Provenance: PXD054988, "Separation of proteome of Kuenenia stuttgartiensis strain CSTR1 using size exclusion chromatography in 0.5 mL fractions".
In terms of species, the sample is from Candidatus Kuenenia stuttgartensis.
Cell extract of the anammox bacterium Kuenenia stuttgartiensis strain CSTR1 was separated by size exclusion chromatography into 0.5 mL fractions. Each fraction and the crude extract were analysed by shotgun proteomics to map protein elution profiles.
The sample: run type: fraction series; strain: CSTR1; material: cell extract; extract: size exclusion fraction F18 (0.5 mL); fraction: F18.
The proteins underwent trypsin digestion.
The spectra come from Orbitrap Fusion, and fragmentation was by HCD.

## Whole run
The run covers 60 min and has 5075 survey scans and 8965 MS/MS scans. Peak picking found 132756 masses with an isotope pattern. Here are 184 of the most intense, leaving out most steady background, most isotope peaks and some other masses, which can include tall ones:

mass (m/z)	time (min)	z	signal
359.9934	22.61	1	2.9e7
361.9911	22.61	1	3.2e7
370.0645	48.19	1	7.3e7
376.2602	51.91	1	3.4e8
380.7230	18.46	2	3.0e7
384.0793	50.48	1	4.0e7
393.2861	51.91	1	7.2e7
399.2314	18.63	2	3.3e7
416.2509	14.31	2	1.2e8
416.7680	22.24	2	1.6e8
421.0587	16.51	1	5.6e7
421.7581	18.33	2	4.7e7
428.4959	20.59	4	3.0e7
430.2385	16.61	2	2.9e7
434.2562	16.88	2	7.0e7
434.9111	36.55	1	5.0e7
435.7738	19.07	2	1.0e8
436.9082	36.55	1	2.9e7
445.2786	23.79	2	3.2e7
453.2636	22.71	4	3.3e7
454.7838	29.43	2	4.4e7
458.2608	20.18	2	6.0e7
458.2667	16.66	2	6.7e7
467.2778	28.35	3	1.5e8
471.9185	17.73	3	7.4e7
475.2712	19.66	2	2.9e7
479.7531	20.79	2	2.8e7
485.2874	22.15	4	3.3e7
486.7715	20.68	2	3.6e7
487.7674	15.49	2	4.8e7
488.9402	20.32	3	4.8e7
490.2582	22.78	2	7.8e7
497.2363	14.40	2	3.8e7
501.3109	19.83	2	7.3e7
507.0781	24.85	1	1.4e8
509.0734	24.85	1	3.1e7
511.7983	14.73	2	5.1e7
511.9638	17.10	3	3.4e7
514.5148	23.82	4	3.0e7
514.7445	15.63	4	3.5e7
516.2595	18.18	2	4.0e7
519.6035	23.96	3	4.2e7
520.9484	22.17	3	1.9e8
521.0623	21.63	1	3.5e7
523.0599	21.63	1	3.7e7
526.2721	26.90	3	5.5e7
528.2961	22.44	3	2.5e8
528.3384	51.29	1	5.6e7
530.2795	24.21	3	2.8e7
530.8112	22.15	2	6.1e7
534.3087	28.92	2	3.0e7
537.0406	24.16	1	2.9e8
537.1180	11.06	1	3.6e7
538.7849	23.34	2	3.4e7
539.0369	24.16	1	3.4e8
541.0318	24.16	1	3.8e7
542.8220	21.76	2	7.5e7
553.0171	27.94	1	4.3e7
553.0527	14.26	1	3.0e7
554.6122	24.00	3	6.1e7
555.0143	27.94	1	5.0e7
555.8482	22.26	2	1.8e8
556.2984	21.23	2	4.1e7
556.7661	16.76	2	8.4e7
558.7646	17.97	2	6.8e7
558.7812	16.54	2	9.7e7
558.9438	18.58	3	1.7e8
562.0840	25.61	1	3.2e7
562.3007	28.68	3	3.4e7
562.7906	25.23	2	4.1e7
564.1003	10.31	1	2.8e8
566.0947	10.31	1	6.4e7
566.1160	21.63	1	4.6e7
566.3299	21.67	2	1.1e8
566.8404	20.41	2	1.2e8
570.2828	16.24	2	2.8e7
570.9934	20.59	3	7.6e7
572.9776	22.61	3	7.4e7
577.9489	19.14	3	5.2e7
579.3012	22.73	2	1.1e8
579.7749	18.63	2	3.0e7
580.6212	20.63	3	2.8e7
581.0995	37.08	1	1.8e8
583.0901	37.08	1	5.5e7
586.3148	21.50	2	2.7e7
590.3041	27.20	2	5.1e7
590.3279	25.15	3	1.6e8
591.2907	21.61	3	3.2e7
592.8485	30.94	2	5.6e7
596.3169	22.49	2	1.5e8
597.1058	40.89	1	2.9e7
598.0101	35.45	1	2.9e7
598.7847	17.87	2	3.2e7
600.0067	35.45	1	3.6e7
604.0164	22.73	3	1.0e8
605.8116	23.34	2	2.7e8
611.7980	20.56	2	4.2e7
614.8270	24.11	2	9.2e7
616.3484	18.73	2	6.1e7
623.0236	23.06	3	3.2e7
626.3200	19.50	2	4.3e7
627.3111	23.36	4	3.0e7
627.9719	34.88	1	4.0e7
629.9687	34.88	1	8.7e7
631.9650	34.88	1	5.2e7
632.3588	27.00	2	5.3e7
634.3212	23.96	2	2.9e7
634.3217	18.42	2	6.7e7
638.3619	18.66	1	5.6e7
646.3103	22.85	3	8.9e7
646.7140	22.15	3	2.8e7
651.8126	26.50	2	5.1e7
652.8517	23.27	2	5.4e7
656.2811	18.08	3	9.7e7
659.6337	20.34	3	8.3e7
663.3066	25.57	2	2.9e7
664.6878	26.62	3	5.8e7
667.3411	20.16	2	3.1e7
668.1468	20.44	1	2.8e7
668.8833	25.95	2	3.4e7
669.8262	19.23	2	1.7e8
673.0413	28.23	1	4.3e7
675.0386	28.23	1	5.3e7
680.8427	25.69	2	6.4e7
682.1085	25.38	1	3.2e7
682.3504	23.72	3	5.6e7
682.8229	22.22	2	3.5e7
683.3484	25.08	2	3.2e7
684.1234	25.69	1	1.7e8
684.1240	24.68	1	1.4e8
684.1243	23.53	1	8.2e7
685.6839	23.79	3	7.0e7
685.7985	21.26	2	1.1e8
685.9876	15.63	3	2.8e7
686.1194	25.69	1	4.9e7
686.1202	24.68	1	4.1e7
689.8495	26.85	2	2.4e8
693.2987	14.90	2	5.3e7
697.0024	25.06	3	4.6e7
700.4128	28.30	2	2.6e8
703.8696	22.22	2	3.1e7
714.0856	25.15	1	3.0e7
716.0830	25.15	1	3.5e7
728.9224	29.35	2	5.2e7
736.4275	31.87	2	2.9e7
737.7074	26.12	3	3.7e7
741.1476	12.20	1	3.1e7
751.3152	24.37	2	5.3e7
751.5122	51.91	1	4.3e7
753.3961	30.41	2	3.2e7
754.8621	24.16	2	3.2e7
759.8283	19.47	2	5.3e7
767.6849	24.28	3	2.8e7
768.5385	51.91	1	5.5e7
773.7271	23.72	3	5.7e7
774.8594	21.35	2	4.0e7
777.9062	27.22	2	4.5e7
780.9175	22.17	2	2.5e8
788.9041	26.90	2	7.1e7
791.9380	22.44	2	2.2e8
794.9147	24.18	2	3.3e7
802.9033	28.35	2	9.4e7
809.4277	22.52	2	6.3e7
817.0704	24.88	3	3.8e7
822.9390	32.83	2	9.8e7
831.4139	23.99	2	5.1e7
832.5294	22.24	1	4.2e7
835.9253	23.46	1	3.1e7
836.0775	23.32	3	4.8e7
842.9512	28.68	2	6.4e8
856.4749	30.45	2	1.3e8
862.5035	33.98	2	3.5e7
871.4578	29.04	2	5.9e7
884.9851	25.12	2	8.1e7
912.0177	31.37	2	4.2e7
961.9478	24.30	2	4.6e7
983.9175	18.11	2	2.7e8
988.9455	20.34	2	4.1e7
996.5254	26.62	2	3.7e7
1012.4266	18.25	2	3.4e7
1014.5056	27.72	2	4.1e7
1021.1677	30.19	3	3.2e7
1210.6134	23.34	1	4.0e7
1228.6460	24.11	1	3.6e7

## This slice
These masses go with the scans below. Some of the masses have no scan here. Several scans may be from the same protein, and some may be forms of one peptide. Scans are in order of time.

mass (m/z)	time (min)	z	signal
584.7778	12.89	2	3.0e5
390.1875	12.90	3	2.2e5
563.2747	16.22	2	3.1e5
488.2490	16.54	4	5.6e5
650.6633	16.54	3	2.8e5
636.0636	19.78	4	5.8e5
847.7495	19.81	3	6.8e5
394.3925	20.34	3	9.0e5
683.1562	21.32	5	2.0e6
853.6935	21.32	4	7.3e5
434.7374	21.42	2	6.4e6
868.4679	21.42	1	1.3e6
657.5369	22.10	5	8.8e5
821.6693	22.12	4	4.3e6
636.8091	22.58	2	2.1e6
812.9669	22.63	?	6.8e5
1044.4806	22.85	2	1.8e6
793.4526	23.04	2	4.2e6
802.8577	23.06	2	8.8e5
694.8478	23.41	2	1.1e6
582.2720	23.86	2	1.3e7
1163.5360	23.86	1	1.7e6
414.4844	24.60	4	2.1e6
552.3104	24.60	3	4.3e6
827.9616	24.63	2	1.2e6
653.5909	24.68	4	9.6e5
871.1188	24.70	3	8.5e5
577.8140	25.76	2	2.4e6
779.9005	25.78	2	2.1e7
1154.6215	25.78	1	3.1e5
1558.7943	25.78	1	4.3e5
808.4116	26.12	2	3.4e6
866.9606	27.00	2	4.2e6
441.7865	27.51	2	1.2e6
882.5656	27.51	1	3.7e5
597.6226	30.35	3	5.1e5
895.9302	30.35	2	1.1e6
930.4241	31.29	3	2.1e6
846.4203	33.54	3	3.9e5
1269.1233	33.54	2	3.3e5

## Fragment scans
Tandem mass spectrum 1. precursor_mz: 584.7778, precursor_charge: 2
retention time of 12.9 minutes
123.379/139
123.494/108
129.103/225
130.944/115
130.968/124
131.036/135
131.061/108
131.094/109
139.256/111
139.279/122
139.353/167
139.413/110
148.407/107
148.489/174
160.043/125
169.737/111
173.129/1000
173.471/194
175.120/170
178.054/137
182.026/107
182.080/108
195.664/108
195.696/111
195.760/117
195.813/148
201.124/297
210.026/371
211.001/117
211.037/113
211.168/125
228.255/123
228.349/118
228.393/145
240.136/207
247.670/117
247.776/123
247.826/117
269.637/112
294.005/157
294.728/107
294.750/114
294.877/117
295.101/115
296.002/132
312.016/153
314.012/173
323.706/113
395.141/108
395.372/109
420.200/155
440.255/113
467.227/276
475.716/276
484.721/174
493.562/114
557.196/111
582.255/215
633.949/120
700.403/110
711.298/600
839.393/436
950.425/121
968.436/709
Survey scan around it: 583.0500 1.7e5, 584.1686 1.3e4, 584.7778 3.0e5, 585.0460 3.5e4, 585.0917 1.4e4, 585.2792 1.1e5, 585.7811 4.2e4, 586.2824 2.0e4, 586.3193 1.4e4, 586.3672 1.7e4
Peptide: SIEKEDYER
Confidence in the match: near certain
Explained peaks: 173.13 is a2, 968.44 is y7, 711.30 is y5, 839.39 is y6, 201.12 is b2, 467.23 is y3, 475.72 is y7-H2O^2, 582.26 is y4, 484.72 is y7^2, 175.12 is y1, 420.20 is y6^2, 950.43 is y7-H2O, 440.26 is b4-H2O

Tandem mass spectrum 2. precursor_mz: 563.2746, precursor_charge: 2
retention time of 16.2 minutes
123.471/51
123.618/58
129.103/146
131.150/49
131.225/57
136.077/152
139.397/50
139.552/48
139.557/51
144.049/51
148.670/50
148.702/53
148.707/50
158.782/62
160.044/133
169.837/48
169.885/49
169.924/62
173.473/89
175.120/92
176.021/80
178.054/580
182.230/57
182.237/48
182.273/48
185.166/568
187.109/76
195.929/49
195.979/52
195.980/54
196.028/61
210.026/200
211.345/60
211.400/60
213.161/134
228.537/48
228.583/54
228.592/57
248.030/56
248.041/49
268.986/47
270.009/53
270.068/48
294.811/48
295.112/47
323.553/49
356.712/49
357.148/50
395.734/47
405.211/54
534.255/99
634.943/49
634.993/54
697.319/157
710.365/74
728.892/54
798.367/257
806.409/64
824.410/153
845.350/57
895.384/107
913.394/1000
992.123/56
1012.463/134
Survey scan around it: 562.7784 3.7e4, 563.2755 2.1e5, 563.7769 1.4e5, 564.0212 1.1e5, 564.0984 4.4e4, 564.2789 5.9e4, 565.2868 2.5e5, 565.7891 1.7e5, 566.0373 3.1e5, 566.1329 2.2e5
Peptide: LVDTYETER
Confidence in the match: near certain
Explained peaks: 913.39 is y7, 185.17 is a2, 798.37 is y6, 697.32 is y5, 136.08 is immonium Y, 213.16 is b2, 1012.46 is y8, 895.38 is y7-H2O, 534.26 is y4, 175.12 is y1, 405.21 is y3

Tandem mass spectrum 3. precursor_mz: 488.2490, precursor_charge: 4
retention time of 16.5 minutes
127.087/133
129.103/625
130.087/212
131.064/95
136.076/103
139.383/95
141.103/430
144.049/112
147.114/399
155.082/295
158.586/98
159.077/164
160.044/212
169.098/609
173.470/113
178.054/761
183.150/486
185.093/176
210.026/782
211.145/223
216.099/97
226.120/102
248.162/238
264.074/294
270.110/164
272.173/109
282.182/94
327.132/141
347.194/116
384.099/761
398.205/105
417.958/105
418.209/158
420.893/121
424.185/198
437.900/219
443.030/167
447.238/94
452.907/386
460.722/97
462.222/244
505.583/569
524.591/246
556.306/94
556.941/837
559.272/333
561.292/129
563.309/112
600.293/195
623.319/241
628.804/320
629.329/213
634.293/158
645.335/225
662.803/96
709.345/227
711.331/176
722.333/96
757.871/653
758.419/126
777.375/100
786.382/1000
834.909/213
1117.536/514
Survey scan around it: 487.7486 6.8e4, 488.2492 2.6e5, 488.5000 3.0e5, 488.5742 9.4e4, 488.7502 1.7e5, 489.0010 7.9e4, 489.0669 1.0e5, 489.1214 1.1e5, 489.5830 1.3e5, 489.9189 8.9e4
Peptide: APLPGPGDKPC[Carbamidomethyl]TERPETK
Confidence in the match: near certain
Explained peaks: 786.38 is y14^2, 556.94 is y15^3, 757.87 is y13^2, 129.10 is y1-H2O, 169.10 is b2, 505.58 is y13^3, 1117.54 is y9, 183.15 is int PL-CO, 141.10 is a2, 147.11 is y1, 559.27 is y9^2, 155.08 is int PG, 524.59 is y14^3, 623.32 is y10^2, 248.16 is y2, 709.35 is y12^2, 211.15 is int PL, 834.91 is y15^2, 130.09 is y1-NH3, 424.19 is int PGPGD, 270.11 is int PGD, 418.21 is y15^4 M+1, 327.13 is int GPGD, 127.09 is int PG-CO, 398.21 is int PGDK, 417.96 is y15^4, 777.38 is y14-H2O^2, 282.18 is b3

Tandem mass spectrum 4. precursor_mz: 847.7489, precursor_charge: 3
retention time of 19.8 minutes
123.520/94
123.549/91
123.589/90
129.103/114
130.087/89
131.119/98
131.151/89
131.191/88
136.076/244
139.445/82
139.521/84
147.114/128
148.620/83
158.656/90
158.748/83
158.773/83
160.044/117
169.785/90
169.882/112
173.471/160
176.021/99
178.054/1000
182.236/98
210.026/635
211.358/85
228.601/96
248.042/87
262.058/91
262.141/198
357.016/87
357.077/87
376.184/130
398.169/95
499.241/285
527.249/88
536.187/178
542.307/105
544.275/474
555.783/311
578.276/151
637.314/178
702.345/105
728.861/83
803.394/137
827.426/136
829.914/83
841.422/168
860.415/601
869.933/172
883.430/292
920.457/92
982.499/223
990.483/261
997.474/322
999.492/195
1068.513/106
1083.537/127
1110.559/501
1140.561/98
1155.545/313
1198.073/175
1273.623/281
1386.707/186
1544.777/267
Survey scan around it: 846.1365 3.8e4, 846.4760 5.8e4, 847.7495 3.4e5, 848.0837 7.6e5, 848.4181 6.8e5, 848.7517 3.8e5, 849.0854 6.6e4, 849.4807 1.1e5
Peptide: SANLRPEDVQYISAHGTGTPANDK
Confidence in the match: near certain
Explained peaks: 860.42 is y9, 1110.56 is b10, 544.28 is y5, 997.47 is y10, 1155.55 is y12, 555.78 is b10^2, 883.43 is b8, 499.24 is y10^2, 1273.62 is b11, 1544.78 is b14, 990.48 is b19-H2O^2, 136.08 is immonium Y, 982.50 is b9, 262.14 is y2, 999.49 is b19^2, 1386.71 is b12, 637.31 is b11^2, 1198.07 is b23^2, 869.93 is b16^2, 841.42 is b15^2, 578.28 is y12^2, 803.39 is y8, 376.18 is y3, 147.11 is y1, 1083.54 is b21^2, 129.10 is y1-H2O, 1068.51 is y11, 542.31 is b5, 702.35 is y7, 1140.56 is b22^2, 398.17 is int PAND, 920.46 is b17^2, 130.09 is y1-NH3, 527.25 is y5-NH3, 728.86 is b13-NH3^2, 829.91 is y16^2

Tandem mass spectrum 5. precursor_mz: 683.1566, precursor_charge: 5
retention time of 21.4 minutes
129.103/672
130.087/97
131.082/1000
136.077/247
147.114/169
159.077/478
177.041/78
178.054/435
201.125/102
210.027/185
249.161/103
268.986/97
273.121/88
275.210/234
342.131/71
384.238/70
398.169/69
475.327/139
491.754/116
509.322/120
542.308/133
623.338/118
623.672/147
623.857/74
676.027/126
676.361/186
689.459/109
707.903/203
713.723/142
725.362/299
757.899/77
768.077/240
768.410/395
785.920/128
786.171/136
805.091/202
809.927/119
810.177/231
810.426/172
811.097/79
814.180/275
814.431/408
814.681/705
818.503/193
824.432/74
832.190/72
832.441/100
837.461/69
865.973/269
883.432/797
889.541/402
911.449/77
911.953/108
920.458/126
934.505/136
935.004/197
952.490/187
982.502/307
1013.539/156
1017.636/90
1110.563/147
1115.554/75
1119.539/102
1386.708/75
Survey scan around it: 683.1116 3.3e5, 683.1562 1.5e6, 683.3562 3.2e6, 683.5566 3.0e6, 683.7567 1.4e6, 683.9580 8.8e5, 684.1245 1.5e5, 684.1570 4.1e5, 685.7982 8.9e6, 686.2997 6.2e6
Compared with scan 4, the neutral mass is about 870.52 Da heavier. Recurring here: scan 4's b5, b8, b9, b10, b12, b17^2 and y1. Moved by the same mass, divided by the ion's charge: scan 4's y10^2 to 934.51 (y18^2 here), y12^2 to 1013.54 (y20^2 here).
Peptide: SANLRPEDVQYISAHGTGTPANDKAETISIKK
Confidence in the match: near certain
Explained peaks: 131.08 is a2, 883.43 is b8, 129.10 is y1-H2O, 159.08 is b2, 889.54 is y8, 768.41 is b7, 982.50 is b9, 865.97 is y17^2, 136.08 is immonium Y, 768.08 is y22^3, 275.21 is y2, 707.90 is y13^2, 935.00 is y18^2 M+1, 818.50 is y7, 676.36 is y20^3 M+1, 147.11 is y1, 1013.54 is y20^2, 623.67 is y18^3 M+1, 1110.56 is b10, 713.72 is y21^3, 475.33 is y4, 934.51 is y18^2, 542.31 is b5, 920.46 is b17^2, 676.03 is y20^3, 509.32 is y9^2, 623.34 is y18^3, 491.75 is b9^2, 689.46 is y6, 911.95 is b17-NH3^2, 201.13 is int IS, 130.09 is y1-NH3, 1017.64 is y9, 273.12 is b3, 911.45 is b17-H2O^2, 1386.71 is b12, 623.86 is y11^2, 342.13 is int PED, 384.24 is int NLR, 398.17 is int PAND, 837.46 is y16^2

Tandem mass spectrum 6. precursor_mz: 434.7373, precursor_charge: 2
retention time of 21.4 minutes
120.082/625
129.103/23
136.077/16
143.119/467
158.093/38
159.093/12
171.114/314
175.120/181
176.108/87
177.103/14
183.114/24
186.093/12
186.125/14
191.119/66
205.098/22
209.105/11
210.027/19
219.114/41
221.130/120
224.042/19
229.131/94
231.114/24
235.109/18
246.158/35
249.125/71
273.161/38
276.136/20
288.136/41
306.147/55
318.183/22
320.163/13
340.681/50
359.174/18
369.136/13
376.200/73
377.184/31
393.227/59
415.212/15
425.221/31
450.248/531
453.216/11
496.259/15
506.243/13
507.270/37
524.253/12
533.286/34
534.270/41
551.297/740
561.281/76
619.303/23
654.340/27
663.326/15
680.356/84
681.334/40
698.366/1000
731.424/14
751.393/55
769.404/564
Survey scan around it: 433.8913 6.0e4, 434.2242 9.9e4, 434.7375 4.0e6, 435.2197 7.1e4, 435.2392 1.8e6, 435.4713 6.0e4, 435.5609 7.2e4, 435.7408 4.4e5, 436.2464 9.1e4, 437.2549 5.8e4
Peptide: VAFTGFAR
Confidence in the match: near certain
Explained peaks: 698.37 is y6, 551.30 is y5, 120.08 is immonium F, 769.40 is y7, 450.25 is y4, 143.12 is a2, 171.11 is b2, 175.12 is y1, 221.13 is int FT-CO, 229.13 is y2-NH3, 680.36 is y6-H2O, 376.20 is y3-NH3, 249.13 is int FT, 191.12 is int AF-CO, 393.23 is y3, 306.15 is int FTG, 751.39 is y7-H2O, 340.68 is y6-H2O^2, 219.11 is int AF, 288.14 is int FTG-H2O, 534.27 is y5-NH3, 681.33 is y6-NH3, 158.09 is y1-NH3, 246.16 is y2, 533.29 is y5-H2O, 377.18 is int AFTG, 231.11 is int FT-H2O, 205.10 is int GF, 318.18 is b3, 276.14 is int GFA, 177.10 is int GF-CO, 320.16 is int AFT, 453.22 is int FTGF

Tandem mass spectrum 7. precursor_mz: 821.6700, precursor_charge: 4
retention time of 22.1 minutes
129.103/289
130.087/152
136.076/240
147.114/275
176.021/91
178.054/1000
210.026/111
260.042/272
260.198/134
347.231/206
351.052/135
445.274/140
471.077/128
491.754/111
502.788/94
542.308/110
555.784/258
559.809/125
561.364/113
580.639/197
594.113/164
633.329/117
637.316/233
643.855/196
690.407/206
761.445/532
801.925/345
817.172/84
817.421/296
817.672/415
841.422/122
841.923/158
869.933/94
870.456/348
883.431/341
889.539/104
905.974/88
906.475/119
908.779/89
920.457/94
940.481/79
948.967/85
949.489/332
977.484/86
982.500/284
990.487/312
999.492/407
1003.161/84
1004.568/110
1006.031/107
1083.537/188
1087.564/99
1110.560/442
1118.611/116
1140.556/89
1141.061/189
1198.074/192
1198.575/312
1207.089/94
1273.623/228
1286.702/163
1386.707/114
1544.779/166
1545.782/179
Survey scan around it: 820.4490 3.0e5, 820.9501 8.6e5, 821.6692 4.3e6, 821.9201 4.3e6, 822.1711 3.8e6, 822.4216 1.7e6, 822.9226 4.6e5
Relative to scan 5, this peptide measures about 128.10 Da lighter. Recurring here: scan 5's b5, b8, b9, b9^2, b10, b12, b17^2 and y1. Shifted by that mass: that scan's y4 to 347.23 (y3 here), y6 to 561.36 (y5 here), y7 to 690.41 (y6 here), y8 to 761.45 (y7 here), y9 to 889.54 (y8 here).
Peptide: SANLRPEDVQYISAHGTGTPANDKAETISIK
Confidence in the match: near certain
Explained peaks: 761.45 is y7, 1110.56 is b10, 817.67 is parent-NH3^4 M+1, 999.49 is b19^2, 870.46 is y17^2, 801.93 is y16^2, 883.43 is b8, 949.49 is y19^2, 990.49 is b19-H2O^2, 1198.58 is b23^2 M+1, 817.42 is parent-NH3^4, 129.10 is y1-H2O, 982.50 is b9, 147.11 is y1, 555.78 is b10^2, 136.08 is immonium Y, 637.32 is b11^2, 1273.62 is b11, 690.41 is y6, 347.23 is y3, 580.64 is y17^3, 643.86 is y12^2, 1198.07 is b23^2, 1141.06 is b22^2 M+1, 1083.54 is b21^2, 1545.78 is b14 M+1, 1544.78 is b14, 1286.70 is y12, 841.92 is b15^2 M+1, 130.09 is y1-NH3, 445.27 is y8^2, 260.20 is y2, 559.81 is y10^2, 841.42 is b15^2, 906.48 is y18^2 M+1, 633.33 is y19^3, 1118.61 is y10, 1386.71 is b12, 561.36 is y5, 491.75 is b9^2, 542.31 is b5, 1004.57 is y9, 1006.03 is y20^2, 889.54 is y8, 1087.56 is y21^2, 869.93 is b16^2, 920.46 is b17^2, 502.79 is y9^2, 1140.56 is b22^2, 905.97 is y18^2, 948.97 is b18^2, 817.17 is parent-H2O^4, 940.48 is y19-H2O^2

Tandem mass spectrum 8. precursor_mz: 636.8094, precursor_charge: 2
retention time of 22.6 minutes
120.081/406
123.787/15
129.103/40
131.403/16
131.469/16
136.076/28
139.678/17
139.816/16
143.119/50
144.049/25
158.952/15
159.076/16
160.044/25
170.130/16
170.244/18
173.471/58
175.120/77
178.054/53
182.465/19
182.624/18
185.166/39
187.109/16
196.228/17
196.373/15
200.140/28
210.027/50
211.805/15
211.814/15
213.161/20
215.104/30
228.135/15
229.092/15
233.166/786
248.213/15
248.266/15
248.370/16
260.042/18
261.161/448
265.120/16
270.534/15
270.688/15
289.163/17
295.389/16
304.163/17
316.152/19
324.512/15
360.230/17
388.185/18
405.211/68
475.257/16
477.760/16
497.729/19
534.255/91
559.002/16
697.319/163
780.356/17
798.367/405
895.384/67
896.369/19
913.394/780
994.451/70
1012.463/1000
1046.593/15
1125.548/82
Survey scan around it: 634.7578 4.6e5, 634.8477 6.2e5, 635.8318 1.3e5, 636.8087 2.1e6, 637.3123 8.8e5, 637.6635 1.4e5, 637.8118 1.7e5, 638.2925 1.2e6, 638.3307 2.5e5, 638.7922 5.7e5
Compared with scan 2, this peptide measures about 147.07 Da heavier. Shared peaks include that scan's y1, y3, y4, y5, y6, y7 and y8. Shifted by that mass: that scan's b2 to 360.23 (b3 here).
Peptide: FLVDTYETER
Confidence in the match: near certain
Explained peaks: 1012.46 is y8, 233.17 is a2, 913.39 is y7, 261.16 is b2, 120.08 is immonium F, 798.37 is y6, 697.32 is y5, 534.26 is y4, 1125.55 is y9, 175.12 is y1, 994.45 is y8-H2O, 405.21 is y3, 895.38 is y7-H2O, 185.17 is int LV-CO, 215.10 is int VD, 136.08 is immonium Y, 213.16 is int LV, 497.73 is y8-H2O^2, 316.15 is int VDT, 896.37 is y7-NH3, 388.19 is y3-NH3, 780.36 is y6-H2O, 360.23 is b3, 304.16 is y2, 265.12 is int TY, 187.11 is int VD-CO, 475.26 is b4

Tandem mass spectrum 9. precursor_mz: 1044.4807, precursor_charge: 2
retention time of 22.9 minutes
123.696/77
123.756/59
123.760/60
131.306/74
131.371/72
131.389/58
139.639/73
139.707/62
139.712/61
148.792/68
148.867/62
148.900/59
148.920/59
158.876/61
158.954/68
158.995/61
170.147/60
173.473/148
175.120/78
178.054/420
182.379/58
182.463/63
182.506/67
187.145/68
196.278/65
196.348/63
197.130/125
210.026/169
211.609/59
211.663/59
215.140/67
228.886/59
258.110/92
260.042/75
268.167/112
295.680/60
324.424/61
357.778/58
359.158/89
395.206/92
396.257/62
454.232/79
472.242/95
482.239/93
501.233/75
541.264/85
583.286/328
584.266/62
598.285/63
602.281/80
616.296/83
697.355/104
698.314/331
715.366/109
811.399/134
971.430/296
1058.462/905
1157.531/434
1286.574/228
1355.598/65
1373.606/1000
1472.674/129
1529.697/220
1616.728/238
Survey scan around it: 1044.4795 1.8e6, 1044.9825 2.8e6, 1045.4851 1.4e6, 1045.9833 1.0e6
Peptide: LTAGESGVSEVSC[Carbamidomethyl]IDTSGYR
Confidence in the match: near certain
Explained peaks: 1373.61 is y12, 1058.46 is y9, 1157.53 is y10, 698.31 is y6, 583.29 is y5, 971.43 is y8, 1616.73 is y15, 1286.57 is y11, 1529.70 is y14, 811.40 is y7, 1472.67 is y13, 197.13 is b2-H2O, 268.17 is b3-H2O, 715.37 is b8, 697.36 is b8-H2O, 472.24 is b5, 482.24 is y4, 258.11 is int AGE, 395.21 is y3, 359.16 is int TAGE, 541.26 is b6-H2O, 616.30 is b7, 454.23 is b5-H2O, 175.12 is y1, 187.15 is a2, 215.14 is b2, 1355.60 is y12-H2O, 598.29 is b7-H2O

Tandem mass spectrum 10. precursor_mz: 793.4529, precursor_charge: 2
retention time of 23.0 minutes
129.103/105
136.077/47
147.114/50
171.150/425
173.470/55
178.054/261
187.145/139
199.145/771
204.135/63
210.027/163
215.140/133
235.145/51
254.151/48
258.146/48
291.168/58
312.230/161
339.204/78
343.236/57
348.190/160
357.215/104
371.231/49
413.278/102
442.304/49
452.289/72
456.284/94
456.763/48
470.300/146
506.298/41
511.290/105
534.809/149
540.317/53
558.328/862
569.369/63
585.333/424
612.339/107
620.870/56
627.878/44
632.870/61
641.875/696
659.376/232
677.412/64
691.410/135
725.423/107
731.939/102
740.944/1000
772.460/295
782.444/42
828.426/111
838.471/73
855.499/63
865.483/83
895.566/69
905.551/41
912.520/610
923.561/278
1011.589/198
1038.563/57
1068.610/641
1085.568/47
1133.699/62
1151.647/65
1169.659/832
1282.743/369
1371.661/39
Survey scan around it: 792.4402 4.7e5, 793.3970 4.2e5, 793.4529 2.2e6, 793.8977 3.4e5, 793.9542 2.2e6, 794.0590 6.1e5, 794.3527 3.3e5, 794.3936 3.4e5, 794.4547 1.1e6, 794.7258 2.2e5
Peptide: unknown

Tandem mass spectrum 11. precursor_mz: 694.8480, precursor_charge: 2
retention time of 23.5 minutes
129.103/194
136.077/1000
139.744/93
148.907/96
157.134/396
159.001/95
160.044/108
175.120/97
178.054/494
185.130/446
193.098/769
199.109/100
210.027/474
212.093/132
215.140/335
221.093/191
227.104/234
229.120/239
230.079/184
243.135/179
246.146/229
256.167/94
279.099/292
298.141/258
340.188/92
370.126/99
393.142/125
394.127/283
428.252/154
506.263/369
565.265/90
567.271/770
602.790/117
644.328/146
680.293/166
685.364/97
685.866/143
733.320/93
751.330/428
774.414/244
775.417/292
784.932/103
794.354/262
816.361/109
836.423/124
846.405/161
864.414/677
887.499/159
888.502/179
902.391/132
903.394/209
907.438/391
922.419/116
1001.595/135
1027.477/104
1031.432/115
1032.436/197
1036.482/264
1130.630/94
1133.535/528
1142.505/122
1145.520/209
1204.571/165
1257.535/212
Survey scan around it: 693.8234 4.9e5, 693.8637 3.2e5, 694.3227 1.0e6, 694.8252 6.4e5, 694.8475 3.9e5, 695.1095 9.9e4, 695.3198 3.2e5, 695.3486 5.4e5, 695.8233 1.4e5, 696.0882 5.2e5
Peptide: AIAPEIC[Carbamidomethyl]QPFDK
Confidence in the match: near certain
Explained peaks: 567.27 is y9^2, 1133.54 is y9, 185.13 is b2, 157.13 is a2, 907.44 is y7, 506.26 is y4, 1036.48 is y8, 794.35 is y6, 298.14 is int APE, 129.10 is y1-H2O, 1204.57 is y10, 602.79 is y10^2, 256.17 is b3, 340.19 is int PEI

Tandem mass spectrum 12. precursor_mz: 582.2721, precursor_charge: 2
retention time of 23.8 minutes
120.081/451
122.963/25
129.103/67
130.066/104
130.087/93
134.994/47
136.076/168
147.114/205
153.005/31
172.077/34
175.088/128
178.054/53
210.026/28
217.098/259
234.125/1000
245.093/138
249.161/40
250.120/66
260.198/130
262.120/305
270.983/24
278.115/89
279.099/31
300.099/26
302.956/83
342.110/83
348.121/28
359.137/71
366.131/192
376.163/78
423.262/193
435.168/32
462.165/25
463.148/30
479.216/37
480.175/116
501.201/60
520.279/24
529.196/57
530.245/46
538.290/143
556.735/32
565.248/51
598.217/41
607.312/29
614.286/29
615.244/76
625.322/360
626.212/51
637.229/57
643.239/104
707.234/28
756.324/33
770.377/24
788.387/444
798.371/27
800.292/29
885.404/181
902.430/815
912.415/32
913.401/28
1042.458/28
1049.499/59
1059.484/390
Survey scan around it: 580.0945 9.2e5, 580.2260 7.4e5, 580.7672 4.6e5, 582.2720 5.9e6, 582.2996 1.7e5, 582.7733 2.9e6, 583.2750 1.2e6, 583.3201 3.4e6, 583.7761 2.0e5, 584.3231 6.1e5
Peptide: NFNYSDYIK
Confidence in the match: near certain
Explained peaks: 234.13 is a2, 902.43 is y7, 120.08 is immonium F, 788.39 is y6, 625.32 is y5, 262.12 is b2, 147.11 is y1, 423.26 is y3, 366.13 is int YSD, 885.40 is y7-NH3, 136.08 is immonium Y, 538.29 is y4, 245.09 is b2-NH3, 260.20 is y2, 480.18 is int NYSD, 130.09 is y1-NH3, 278.12 is int NY, 376.16 is b3, 359.14 is b3-NH3, 129.10 is y1-H2O, 250.12 is int NY-CO, 1049.50 is y8, 529.20 is int YSDY, 479.22 is int SDYI, 279.10 is int DY, 607.31 is y5-H2O, 348.12 is int YSD-H2O, 520.28 is y4-H2O, 770.38 is y6-H2O

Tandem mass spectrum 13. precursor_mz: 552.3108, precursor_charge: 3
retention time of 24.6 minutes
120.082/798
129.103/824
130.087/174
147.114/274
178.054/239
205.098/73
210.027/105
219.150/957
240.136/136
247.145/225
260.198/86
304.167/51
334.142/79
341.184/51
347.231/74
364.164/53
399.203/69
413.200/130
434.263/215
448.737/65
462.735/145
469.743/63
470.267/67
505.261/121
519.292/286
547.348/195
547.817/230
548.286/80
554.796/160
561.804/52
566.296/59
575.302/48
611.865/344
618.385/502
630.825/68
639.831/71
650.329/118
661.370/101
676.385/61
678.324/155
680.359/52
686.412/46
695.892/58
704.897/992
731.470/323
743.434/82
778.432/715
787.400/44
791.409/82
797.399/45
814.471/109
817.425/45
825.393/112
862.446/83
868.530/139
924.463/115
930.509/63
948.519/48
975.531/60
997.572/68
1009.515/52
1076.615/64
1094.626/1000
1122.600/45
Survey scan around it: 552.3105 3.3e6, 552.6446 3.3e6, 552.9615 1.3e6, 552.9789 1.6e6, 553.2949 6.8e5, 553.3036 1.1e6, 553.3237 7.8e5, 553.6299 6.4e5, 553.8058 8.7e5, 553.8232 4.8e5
Peptide: VFGEKPEHLAISSIK
Confidence in the match: near certain
Explained peaks: 1094.63 is y10, 704.90 is y13^2, 219.15 is a2, 129.10 is y1-H2O, 120.08 is immonium F, 778.43 is y14^2, 618.39 is y6, 611.87 is y11^2, 731.47 is y7, 519.29 is y14^3, 147.11 is y1, 547.82 is y10^2, 247.15 is b2, 434.26 is y4, 547.35 is y5, 130.09 is y1-NH3, 554.80 is b10^2, 462.74 is b8^2, 868.53 is y8, 924.46 is b8, 661.37 is int PEHLAI, 260.20 is y2, 548.29 is int PEHLA, 334.14 is int FGE, 347.23 is y3, 205.10 is int FG, 997.57 is y9, 470.27 is y13^3, 1076.62 is y10-H2O, 676.39 is y12^2, 695.89 is y13-H2O^2, 364.16 is int PEH, 304.17 is b3, 787.40 is b7

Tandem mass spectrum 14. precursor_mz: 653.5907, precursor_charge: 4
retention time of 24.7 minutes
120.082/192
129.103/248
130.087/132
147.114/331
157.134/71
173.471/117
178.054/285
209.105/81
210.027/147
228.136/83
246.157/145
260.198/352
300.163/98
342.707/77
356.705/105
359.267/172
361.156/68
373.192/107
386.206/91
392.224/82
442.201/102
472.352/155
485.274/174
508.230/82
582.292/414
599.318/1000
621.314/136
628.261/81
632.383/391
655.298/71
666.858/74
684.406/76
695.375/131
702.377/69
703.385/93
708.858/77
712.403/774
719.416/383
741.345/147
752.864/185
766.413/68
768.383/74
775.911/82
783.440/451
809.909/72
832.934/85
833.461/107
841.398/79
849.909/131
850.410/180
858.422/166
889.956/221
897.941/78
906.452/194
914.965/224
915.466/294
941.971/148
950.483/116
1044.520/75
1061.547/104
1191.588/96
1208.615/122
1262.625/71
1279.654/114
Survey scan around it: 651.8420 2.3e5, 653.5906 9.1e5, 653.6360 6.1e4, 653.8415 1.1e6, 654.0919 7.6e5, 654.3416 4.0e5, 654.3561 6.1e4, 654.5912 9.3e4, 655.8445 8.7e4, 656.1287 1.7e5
Peptide: KQEVNIALNNAHAFGGNNSC[Carbamidomethyl]LVIK
Confidence in the match: near certain
Explained peaks: 599.32 is b5, 712.40 is b6, 783.44 is b7, 582.29 is b5-NH3, 632.38 is y5, 719.42 is y6, 260.20 is y2, 147.11 is y1, 915.47 is y17^2 M+1, 129.10 is y1-H2O, 914.97 is y17^2, 889.96 is b17^2, 906.45 is y17-NH3^2, 120.08 is immonium F, 850.41 is y16-NH3^2 M+1, 485.27 is b4, 359.27 is y3, 858.42 is y16^2, 472.35 is y4, 941.97 is y18-NH3^2, 130.09 is y1-NH3, 849.91 is y16-NH3^2, 695.38 is b6-NH3, 1208.62 is y11, 950.48 is y18^2, 1279.65 is y12, 373.19 is int C[Carbamidomethyl]LV, 833.46 is y7, 356.71 is b6^2, 1061.55 is y10, 300.16 is b5^2, 1191.59 is y11-NH3, 386.21 is b3, 832.93 is b16^2, 228.14 is int NI, 775.91 is b14^2, 392.22 is b7^2, 209.11 is int AH, 708.86 is y13^2, 684.41 is a6, 1044.52 is y10-NH3, 666.86 is b12^2, 1262.63 is y12-NH3, 702.38 is b13^2, 361.16 is int SC[Carbamidomethyl]L, 766.41 is b7-NH3

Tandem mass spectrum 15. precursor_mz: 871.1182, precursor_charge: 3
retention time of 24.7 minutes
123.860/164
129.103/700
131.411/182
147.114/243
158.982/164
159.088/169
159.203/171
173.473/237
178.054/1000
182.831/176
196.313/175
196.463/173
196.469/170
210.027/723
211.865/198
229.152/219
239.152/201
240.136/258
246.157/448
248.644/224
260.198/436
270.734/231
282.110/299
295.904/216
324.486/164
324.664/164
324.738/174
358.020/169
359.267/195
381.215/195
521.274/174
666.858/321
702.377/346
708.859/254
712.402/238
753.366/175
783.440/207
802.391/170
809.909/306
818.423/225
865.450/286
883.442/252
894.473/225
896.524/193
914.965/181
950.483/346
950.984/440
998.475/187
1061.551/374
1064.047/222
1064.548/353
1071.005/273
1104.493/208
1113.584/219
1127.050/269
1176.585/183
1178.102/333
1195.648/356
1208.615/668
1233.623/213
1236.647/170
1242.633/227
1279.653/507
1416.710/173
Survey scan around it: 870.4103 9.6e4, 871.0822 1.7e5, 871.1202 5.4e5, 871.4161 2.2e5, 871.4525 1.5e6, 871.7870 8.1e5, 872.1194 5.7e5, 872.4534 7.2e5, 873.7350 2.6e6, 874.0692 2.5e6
The same neutral mass as scan 14, at another charge and at about the same time. Shared peaks include that scan's y2, y3, y10, y11, y12, y13^2, y17^2 and y18^2.
Peptide: KQEVNIALNNAHAFGGNNSC[Carbamidomethyl]LVIK
Confidence in the match: near certain
Explained peaks: 129.10 is y1-H2O, 1208.62 is y11, 1279.65 is y12, 950.98 is y18^2 M+1, 260.20 is y2, 1061.55 is y10, 1195.65 is b11, 1064.55 is y20^2 M+1, 702.38 is b13^2, 950.48 is y18^2, 1178.10 is y22^2, 666.86 is b12^2, 865.45 is parent-NH3^3, 1127.05 is b21^2, 240.14 is b2-NH3, 708.86 is y13^2, 147.11 is y1, 712.40 is b6, 1064.05 is y20^2, 1113.58 is y21^2, 1233.62 is y23-NH3^2, 783.44 is b7, 239.15 is b2-H2O, 359.27 is y3, 896.52 is b8, 1176.59 is b22^2, 914.97 is y17^2, 1416.71 is y13

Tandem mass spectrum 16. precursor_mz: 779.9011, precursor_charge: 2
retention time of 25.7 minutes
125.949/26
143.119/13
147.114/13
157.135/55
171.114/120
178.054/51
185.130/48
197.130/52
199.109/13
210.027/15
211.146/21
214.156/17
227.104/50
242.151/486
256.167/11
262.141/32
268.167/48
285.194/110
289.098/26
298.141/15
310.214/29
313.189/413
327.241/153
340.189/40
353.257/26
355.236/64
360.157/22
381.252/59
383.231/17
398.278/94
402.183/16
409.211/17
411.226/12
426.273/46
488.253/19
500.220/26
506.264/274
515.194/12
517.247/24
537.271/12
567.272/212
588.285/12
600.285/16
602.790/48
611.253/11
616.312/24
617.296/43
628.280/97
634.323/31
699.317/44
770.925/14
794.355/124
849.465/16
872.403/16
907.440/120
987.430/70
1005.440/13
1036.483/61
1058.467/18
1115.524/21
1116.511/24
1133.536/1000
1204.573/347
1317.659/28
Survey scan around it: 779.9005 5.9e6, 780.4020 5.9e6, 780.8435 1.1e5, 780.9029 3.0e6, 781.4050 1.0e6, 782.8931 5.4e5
Relative to scan 11, the neutral mass is about 170.11 Da heavier. Shared peaks include scan 11's y4, y6, y7, y8, y9, y9^2, y10 and y10^2. Moved by the same mass: that scan's b2 to 355.24 (b4 here), b3 to 426.27 (b5 here).
Peptide: LGAIAPEIC[Carbamidomethyl]QPFDK
Confidence in the match: near certain
Explained peaks: 1133.54 is y9, 242.15 is b3, 313.19 is int GAIA, 1204.57 is y10, 506.26 is y4, 567.27 is y9^2, 327.24 is a4, 794.36 is y6, 171.11 is b2, 907.44 is y7, 628.28 is int PEIC[Carbamidomethyl]Q, 398.28 is a5, 355.24 is b4, 1036.48 is y8, 157.14 is int AI-CO, 227.10 is int PE, 602.79 is y10^2, 185.13 is int AI, 426.27 is b5, 617.30 is y5-NH3, 340.19 is int PEI, 262.14 is y2, 634.32 is y5, 1317.66 is y11, 500.22 is int PEIC[Carbamidomethyl], 289.10 is int C[Carbamidomethyl]Q, 616.31 is y5-H2O, 1116.51 is y9-NH3, 360.16 is int PFD, 1115.52 is y9-H2O, 488.25 is y4-H2O, 214.16 is a3, 409.21 is y3, 402.18 is int IC[Carbamidomethyl]Q, 298.14 is int APE, 147.11 is y1, 199.11 is int PE-CO, 143.12 is a2, 411.23 is int IAPE, 256.17 is int AIA

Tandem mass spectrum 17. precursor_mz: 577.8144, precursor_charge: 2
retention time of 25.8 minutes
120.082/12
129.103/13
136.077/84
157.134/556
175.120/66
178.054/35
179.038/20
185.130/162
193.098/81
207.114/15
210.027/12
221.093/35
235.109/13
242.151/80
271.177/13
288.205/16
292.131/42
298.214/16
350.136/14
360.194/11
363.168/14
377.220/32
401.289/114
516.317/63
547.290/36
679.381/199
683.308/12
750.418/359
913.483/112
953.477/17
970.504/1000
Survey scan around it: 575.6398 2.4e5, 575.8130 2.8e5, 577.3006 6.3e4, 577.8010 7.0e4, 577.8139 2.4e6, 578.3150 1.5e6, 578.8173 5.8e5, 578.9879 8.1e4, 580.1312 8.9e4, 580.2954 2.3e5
Peptide: AIGYAYDLIR
Confidence in the match: near certain
Explained peaks: 970.50 is y8, 157.13 is a2, 750.42 is y6, 679.38 is y5, 185.13 is b2, 401.29 is y3, 913.48 is y7, 136.08 is immonium Y, 193.10 is int GY-CO, 242.15 is b3, 175.12 is y1, 516.32 is y4, 292.13 is int GYA, 221.09 is int GY, 953.48 is y8-NH3, 288.21 is y2, 207.11 is int YA-CO, 350.14 is int AYD, 271.18 is y2-NH3, 235.11 is int YA

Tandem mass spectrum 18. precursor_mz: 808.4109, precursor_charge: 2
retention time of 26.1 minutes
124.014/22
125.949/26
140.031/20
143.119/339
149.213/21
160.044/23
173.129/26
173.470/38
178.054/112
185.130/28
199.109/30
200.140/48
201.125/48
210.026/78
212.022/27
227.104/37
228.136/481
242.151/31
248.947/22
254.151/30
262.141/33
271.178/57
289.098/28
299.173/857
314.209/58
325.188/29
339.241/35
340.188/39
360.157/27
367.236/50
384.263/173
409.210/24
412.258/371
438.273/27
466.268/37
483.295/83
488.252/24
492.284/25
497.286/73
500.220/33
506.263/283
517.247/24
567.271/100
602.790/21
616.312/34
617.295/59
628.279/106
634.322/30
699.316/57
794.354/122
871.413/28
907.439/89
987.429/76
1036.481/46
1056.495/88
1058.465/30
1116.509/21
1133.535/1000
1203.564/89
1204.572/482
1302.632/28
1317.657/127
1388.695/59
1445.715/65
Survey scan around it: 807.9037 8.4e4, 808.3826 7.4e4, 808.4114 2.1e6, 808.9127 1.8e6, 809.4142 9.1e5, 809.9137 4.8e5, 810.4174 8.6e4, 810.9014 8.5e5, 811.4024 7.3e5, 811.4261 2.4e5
Against scan 16, this peptide measures about 57.02 Da heavier. The peaks in common include scan 16's y6, y7, y8, y9, y9^2, y10, y10^2 and y11. Moved by the same mass: that scan's b2 to 228.14, b3 to 299.17, b4 to 412.26, b5 to 483.30.
Peptide: [Carbamidomethyl]-LGAIAPEIC[Carbamidomethyl]QPFDK
Confidence in the match: very likely
Explained peaks: 1133.54 is y9, 299.17 is b3, 1204.57 is y10, 228.14 is b2, 412.26 is b4, 143.12 is a1, 506.26 is y4, 384.26 is a4, 1317.66 is y11, 794.35 is y6, 628.28 is int PEIC[Carbamidomethyl]Q, 567.27 is y9^2, 907.44 is y7, 483.30 is b5, 1445.72 is y13, 1388.70 is y12, 617.30 is y5-NH3, 271.18 is a3, 200.14 is a2, 1036.48 is y8, 340.19 is int PEI, 227.10 is int PE, 616.31 is y5-H2O, 262.14 is y2, 500.22 is int PEIC[Carbamidomethyl], 242.15 is int GAI, 199.11 is int PE-CO, 634.32 is y5, 185.13 is int AI, 289.10 is int C[Carbamidomethyl]Q, 360.16 is int PFD, 409.21 is y3, 488.25 is y4-H2O, 1116.51 is y9-NH3, 602.79 is y10^2

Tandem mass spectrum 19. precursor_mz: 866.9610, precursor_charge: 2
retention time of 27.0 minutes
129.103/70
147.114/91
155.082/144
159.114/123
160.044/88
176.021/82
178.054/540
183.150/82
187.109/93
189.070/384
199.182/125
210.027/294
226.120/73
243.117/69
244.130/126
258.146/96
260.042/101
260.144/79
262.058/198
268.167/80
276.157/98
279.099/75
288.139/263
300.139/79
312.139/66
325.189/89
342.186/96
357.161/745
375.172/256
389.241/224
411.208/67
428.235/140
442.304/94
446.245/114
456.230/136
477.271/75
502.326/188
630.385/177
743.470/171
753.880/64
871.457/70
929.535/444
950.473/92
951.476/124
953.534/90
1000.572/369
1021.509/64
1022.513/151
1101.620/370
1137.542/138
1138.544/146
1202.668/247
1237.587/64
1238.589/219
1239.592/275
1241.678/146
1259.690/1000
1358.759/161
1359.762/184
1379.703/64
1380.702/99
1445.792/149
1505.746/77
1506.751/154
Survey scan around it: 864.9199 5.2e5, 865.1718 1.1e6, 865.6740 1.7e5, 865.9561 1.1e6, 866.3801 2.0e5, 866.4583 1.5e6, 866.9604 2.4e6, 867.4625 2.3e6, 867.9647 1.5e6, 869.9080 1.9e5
Peptide: MGVSVGTTAGEIQILEK
Confidence in the match: near certain
Explained peaks: 1259.69 is y12, 357.16 is b4-H2O, 929.54 is y8, 189.07 is b2, 1101.62 is y10, 1000.57 is y9, 288.14 is b3, 375.17 is b4, 1202.67 is y11, 389.24 is y3, 502.33 is y4, 1359.76 is y13 M+1, 630.39 is y5, 743.47 is y6, 1358.76 is y13, 1445.79 is y14, 1241.68 is y12-H2O, 456.23 is b5-H2O, 244.13 is int GVS, 159.11 is int VS-CO, 276.16 is y2, 258.15 is y2-H2O, 187.11 is int VS, 147.11 is y1, 260.14 is a3, 226.12 is int GVS-H2O, 129.10 is y1-H2O

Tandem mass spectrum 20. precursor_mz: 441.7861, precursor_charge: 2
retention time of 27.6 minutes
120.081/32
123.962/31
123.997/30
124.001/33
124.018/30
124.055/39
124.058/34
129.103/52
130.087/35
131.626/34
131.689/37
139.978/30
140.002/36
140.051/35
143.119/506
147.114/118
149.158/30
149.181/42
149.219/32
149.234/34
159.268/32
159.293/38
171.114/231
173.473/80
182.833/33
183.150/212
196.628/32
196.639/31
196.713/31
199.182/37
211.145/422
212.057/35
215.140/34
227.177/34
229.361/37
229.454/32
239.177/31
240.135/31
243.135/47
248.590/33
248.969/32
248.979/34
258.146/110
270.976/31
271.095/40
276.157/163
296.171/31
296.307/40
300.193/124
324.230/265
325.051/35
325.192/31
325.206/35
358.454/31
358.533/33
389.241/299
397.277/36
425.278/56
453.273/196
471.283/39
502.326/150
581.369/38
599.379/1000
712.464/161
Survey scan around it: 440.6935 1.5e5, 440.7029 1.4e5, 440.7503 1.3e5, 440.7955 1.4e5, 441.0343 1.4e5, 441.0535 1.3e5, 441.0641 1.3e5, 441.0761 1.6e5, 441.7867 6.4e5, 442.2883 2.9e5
Peptide: GLIPLLEK
Confidence in the match: near certain
Explained peaks: 599.38 is y5, 143.12 is a2, 211.15 is int IP, 389.24 is y3, 324.23 is int LIP, 171.11 is b2, 183.15 is int IP-CO, 453.27 is int PLLE, 276.16 is y2, 712.46 is y6, 502.33 is y4, 300.19 is y5^2, 147.11 is y1, 258.15 is y2-H2O, 129.10 is y1-H2O, 243.14 is int LE, 581.37 is y5-H2O, 199.18 is int LI-CO, 130.09 is y1-NH3, 215.14 is int LE-CO, 227.18 is int LI

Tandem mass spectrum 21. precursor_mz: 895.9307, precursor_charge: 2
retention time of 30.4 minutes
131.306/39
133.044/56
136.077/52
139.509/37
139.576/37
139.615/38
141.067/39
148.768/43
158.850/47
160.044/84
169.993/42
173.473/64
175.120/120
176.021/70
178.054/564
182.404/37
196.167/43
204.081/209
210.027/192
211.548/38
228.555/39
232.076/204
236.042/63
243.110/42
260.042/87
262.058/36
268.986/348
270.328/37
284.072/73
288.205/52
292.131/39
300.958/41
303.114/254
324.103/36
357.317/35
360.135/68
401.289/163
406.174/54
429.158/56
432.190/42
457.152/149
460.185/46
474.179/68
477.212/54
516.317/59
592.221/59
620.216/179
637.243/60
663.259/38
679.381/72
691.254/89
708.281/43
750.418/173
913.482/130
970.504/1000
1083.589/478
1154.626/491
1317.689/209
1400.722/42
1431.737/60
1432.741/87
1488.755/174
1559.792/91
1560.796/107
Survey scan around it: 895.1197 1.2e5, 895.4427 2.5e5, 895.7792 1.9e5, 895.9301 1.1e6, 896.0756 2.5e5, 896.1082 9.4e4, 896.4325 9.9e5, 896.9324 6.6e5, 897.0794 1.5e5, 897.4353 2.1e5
Compared with scan 17, this peptide measures about 636.23 Da heavier. Recurring here: that scan's y1, y2, y3, y4, y5, y6, y7 and y8.
Peptide: C[Carbamidomethyl]AAGNYAIGYAYDLIR
Confidence in the match: near certain
Explained peaks: 970.50 is y8, 1154.63 is y10, 1083.59 is y9, 303.11 is b3, 1317.69 is y11, 204.08 is a2, 232.08 is b2, 620.22 is b6-NH3, 1488.76 is y13, 750.42 is y6, 401.29 is y3, 457.15 is b5-NH3, 913.48 is y7, 175.12 is y1, 1560.80 is y14 M+1, 1559.79 is y14, 691.25 is b7-NH3, 1432.74 is y12 M+1, 679.38 is y5, 360.14 is b4, 474.18 is b5, 637.24 is b6, 1431.74 is y12, 516.32 is y4, 133.04 is a1, 406.17 is int AGNY, 136.08 is immonium Y, 288.21 is y2, 708.28 is b7, 243.11 is int AGN, 292.13 is int GYA

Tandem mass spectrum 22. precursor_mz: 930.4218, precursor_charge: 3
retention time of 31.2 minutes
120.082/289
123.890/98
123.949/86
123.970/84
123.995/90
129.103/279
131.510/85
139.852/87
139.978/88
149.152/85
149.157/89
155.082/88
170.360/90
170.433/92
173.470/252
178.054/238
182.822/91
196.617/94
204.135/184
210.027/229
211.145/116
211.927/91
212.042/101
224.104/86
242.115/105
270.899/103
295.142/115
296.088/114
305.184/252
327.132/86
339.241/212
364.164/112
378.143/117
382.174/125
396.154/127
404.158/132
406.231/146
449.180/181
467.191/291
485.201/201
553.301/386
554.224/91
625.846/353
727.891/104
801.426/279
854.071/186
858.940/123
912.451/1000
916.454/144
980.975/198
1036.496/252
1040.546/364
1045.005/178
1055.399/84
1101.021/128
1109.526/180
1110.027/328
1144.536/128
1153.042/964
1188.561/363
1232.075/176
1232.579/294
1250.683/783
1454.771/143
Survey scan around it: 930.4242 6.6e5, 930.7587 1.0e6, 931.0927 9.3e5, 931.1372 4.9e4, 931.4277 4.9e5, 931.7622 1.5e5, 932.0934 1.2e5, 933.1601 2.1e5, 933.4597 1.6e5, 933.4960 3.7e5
Peptide: GDGPSASEQEDDFGFPIKPFDFTTGK
Confidence in the match: near certain
Explained peaks: 912.45 is y8, 1153.04 is y20^2, 1250.68 is y11, 553.30 is y5, 1040.55 is y9, 1188.56 is y21^2, 625.85 is y11^2, 1110.03 is y19^2 M+1, 1232.58 is y22^2 M+1, 467.19 is b6-H2O, 120.08 is immonium F, 801.43 is y14^2, 129.10 is y1-H2O, 305.18 is y3, 1036.50 is y18-NH3^2, 339.24 is int PIK, 485.20 is b6, 980.98 is y17^2, 854.07 is y23^3, 204.14 is y2, 1109.53 is y19^2, 1045.01 is y18^2, 1232.08 is y22^2, 406.23 is y4, 916.45 is y16^2, 1454.77 is y13, 1101.02 is y19-NH3^2, 1144.54 is y20-NH3^2, 396.15 is b5-H2O, 858.94 is y15^2, 211.15 is int PI, 242.12 is int GPS, 727.89 is y13^2, 554.22 is b7-H2O, 155.08 is int GP, 327.13 is b4, 224.10 is int GPS-H2O, 1055.40 is b11-H2O

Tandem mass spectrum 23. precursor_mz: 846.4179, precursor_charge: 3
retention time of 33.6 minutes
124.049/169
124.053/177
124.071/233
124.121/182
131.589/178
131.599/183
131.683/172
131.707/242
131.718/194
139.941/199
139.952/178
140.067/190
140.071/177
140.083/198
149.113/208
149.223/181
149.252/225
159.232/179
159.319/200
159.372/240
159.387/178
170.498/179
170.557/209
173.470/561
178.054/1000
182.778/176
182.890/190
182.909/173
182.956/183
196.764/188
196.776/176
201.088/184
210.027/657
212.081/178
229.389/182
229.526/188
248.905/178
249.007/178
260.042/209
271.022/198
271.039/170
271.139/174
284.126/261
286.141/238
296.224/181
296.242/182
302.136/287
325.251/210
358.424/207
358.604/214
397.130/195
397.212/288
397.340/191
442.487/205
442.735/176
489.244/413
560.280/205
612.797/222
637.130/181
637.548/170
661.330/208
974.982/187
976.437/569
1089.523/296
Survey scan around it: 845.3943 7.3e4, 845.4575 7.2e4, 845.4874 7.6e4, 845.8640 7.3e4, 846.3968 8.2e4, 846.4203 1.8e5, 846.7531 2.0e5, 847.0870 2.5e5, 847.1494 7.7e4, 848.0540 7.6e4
Peptide: AETIYPYPSIEALIEGETAGGNNK
Confidence in the match: very likely
Explained peaks: 976.44 is y10, 489.24 is y5, 1089.52 is y11, 397.21 is b4-H2O, 302.14 is b3, 284.13 is b3-H2O, 661.33 is y7, 560.28 is y6, 201.09 is b2

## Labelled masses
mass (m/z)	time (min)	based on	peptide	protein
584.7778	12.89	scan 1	SIEKEDYER	Nucleotide excision repair protein, with UvrB/UvrC motif (Q1Q1F0)
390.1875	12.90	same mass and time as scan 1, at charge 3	SIEKEDYER	Nucleotide excision repair protein, with UvrB/UvrC motif (Q1Q1F0)
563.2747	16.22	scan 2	LVDTYETER	DinB family protein (Q1PV47)
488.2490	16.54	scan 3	APLPGPGDKPC[Carbamidomethyl]TERPETK	DinB family protein (Q1PV47)
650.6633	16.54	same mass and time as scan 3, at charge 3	APLPGPGDKPC[Carbamidomethyl]TERPETK	DinB family protein (Q1PV47)
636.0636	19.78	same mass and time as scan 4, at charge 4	SANLRPEDVQYISAHGTGTPANDK	fabF
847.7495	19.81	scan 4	SANLRPEDVQYISAHGTGTPANDK	fabF
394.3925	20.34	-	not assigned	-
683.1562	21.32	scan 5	SANLRPEDVQYISAHGTGTPANDKAETISIKK	fabF
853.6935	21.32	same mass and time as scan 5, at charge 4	SANLRPEDVQYISAHGTGTPANDKAETISIKK	fabF
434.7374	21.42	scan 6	VAFTGFAR	fabF
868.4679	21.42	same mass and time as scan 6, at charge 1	VAFTGFAR	fabF
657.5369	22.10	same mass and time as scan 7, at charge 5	SANLRPEDVQYISAHGTGTPANDKAETISIK	fabF
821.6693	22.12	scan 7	SANLRPEDVQYISAHGTGTPANDKAETISIK	fabF
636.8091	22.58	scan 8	FLVDTYETER	DinB family protein (Q1PV47)
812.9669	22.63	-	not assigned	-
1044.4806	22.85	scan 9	LTAGESGVSEVSC[Carbamidomethyl]IDTSGYR	fabF
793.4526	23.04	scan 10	not assigned	-
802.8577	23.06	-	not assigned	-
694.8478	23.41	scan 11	AIAPEIC[Carbamidomethyl]QPFDK	fabF
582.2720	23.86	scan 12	NFNYSDYIK	fabF
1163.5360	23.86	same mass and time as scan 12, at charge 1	NFNYSDYIK	fabF
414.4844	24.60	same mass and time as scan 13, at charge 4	VFGEKPEHLAISSIK	fabF
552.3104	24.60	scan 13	VFGEKPEHLAISSIK	fabF
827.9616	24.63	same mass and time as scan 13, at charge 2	VFGEKPEHLAISSIK	fabF
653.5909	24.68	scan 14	KQEVNIALNNAHAFGGNNSC[Carbamidomethyl]LVIK	fabF
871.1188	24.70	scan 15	KQEVNIALNNAHAFGGNNSC[Carbamidomethyl]LVIK	fabF
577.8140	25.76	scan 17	AIGYAYDLIR	fabF
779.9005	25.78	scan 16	LGAIAPEIC[Carbamidomethyl]QPFDK	fabF
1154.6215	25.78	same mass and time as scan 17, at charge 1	AIGYAYDLIR	fabF
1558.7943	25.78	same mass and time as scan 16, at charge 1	LGAIAPEIC[Carbamidomethyl]QPFDK	fabF
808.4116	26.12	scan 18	[Carbamidomethyl]-LGAIAPEIC[Carbamidomethyl]QPFDK	fabF
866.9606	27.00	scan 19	MGVSVGTTAGEIQILEK	fabF
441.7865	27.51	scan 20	GLIPLLEK	Nucleotide excision repair protein, with UvrB/UvrC motif (Q1Q1F0)
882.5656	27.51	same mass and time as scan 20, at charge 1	GLIPLLEK	Nucleotide excision repair protein, with UvrB/UvrC motif (Q1Q1F0)
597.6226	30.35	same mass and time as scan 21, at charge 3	C[Carbamidomethyl]AAGNYAIGYAYDLIR	fabF
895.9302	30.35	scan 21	C[Carbamidomethyl]AAGNYAIGYAYDLIR	fabF
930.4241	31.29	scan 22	GDGPSASEQEDDFGFPIKPFDFTTGK	C-type diheme-containing protein (Q1PVE1)
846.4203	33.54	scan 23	AETIYPYPSIEALIEGETAGGNNK	DinB family protein (Q1PV47)
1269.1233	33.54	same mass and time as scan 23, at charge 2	AETIYPYPSIEALIEGETAGGNNK	DinB family protein (Q1PV47)

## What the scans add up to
- Scans 1 and 20: 2 peptides of Nucleotide excision repair protein, with UvrB/UvrC motif (KsCSTR_14770, Q1Q1F0, Kuenenia stuttgartiensis). These scans cover residues 97-104 and 139-147 of its 166 residues.
- Scans 2, 3, 8 and 23: 4 peptides of DinB family protein (KsCSTR_00880, Q1PV47, Kuenenia stuttgartiensis). These scans cover residues 5-14 and 163-204 of its 204 residues.
- Scans 4, 5, 6, 7, 9, 11, 12, 13, 14, 15, 16, 17, 18, 19 and 21: 13 peptides of 3-oxoacyl-[acyl-carrier-protein] synthase 2 (fabF, Q1Q2X4, Kuenenia stuttgartiensis). These scans cover residues 27-46, 55-63, 100-116, 163-178, 196-217, 282-328 and 379-402 of its 406 residues.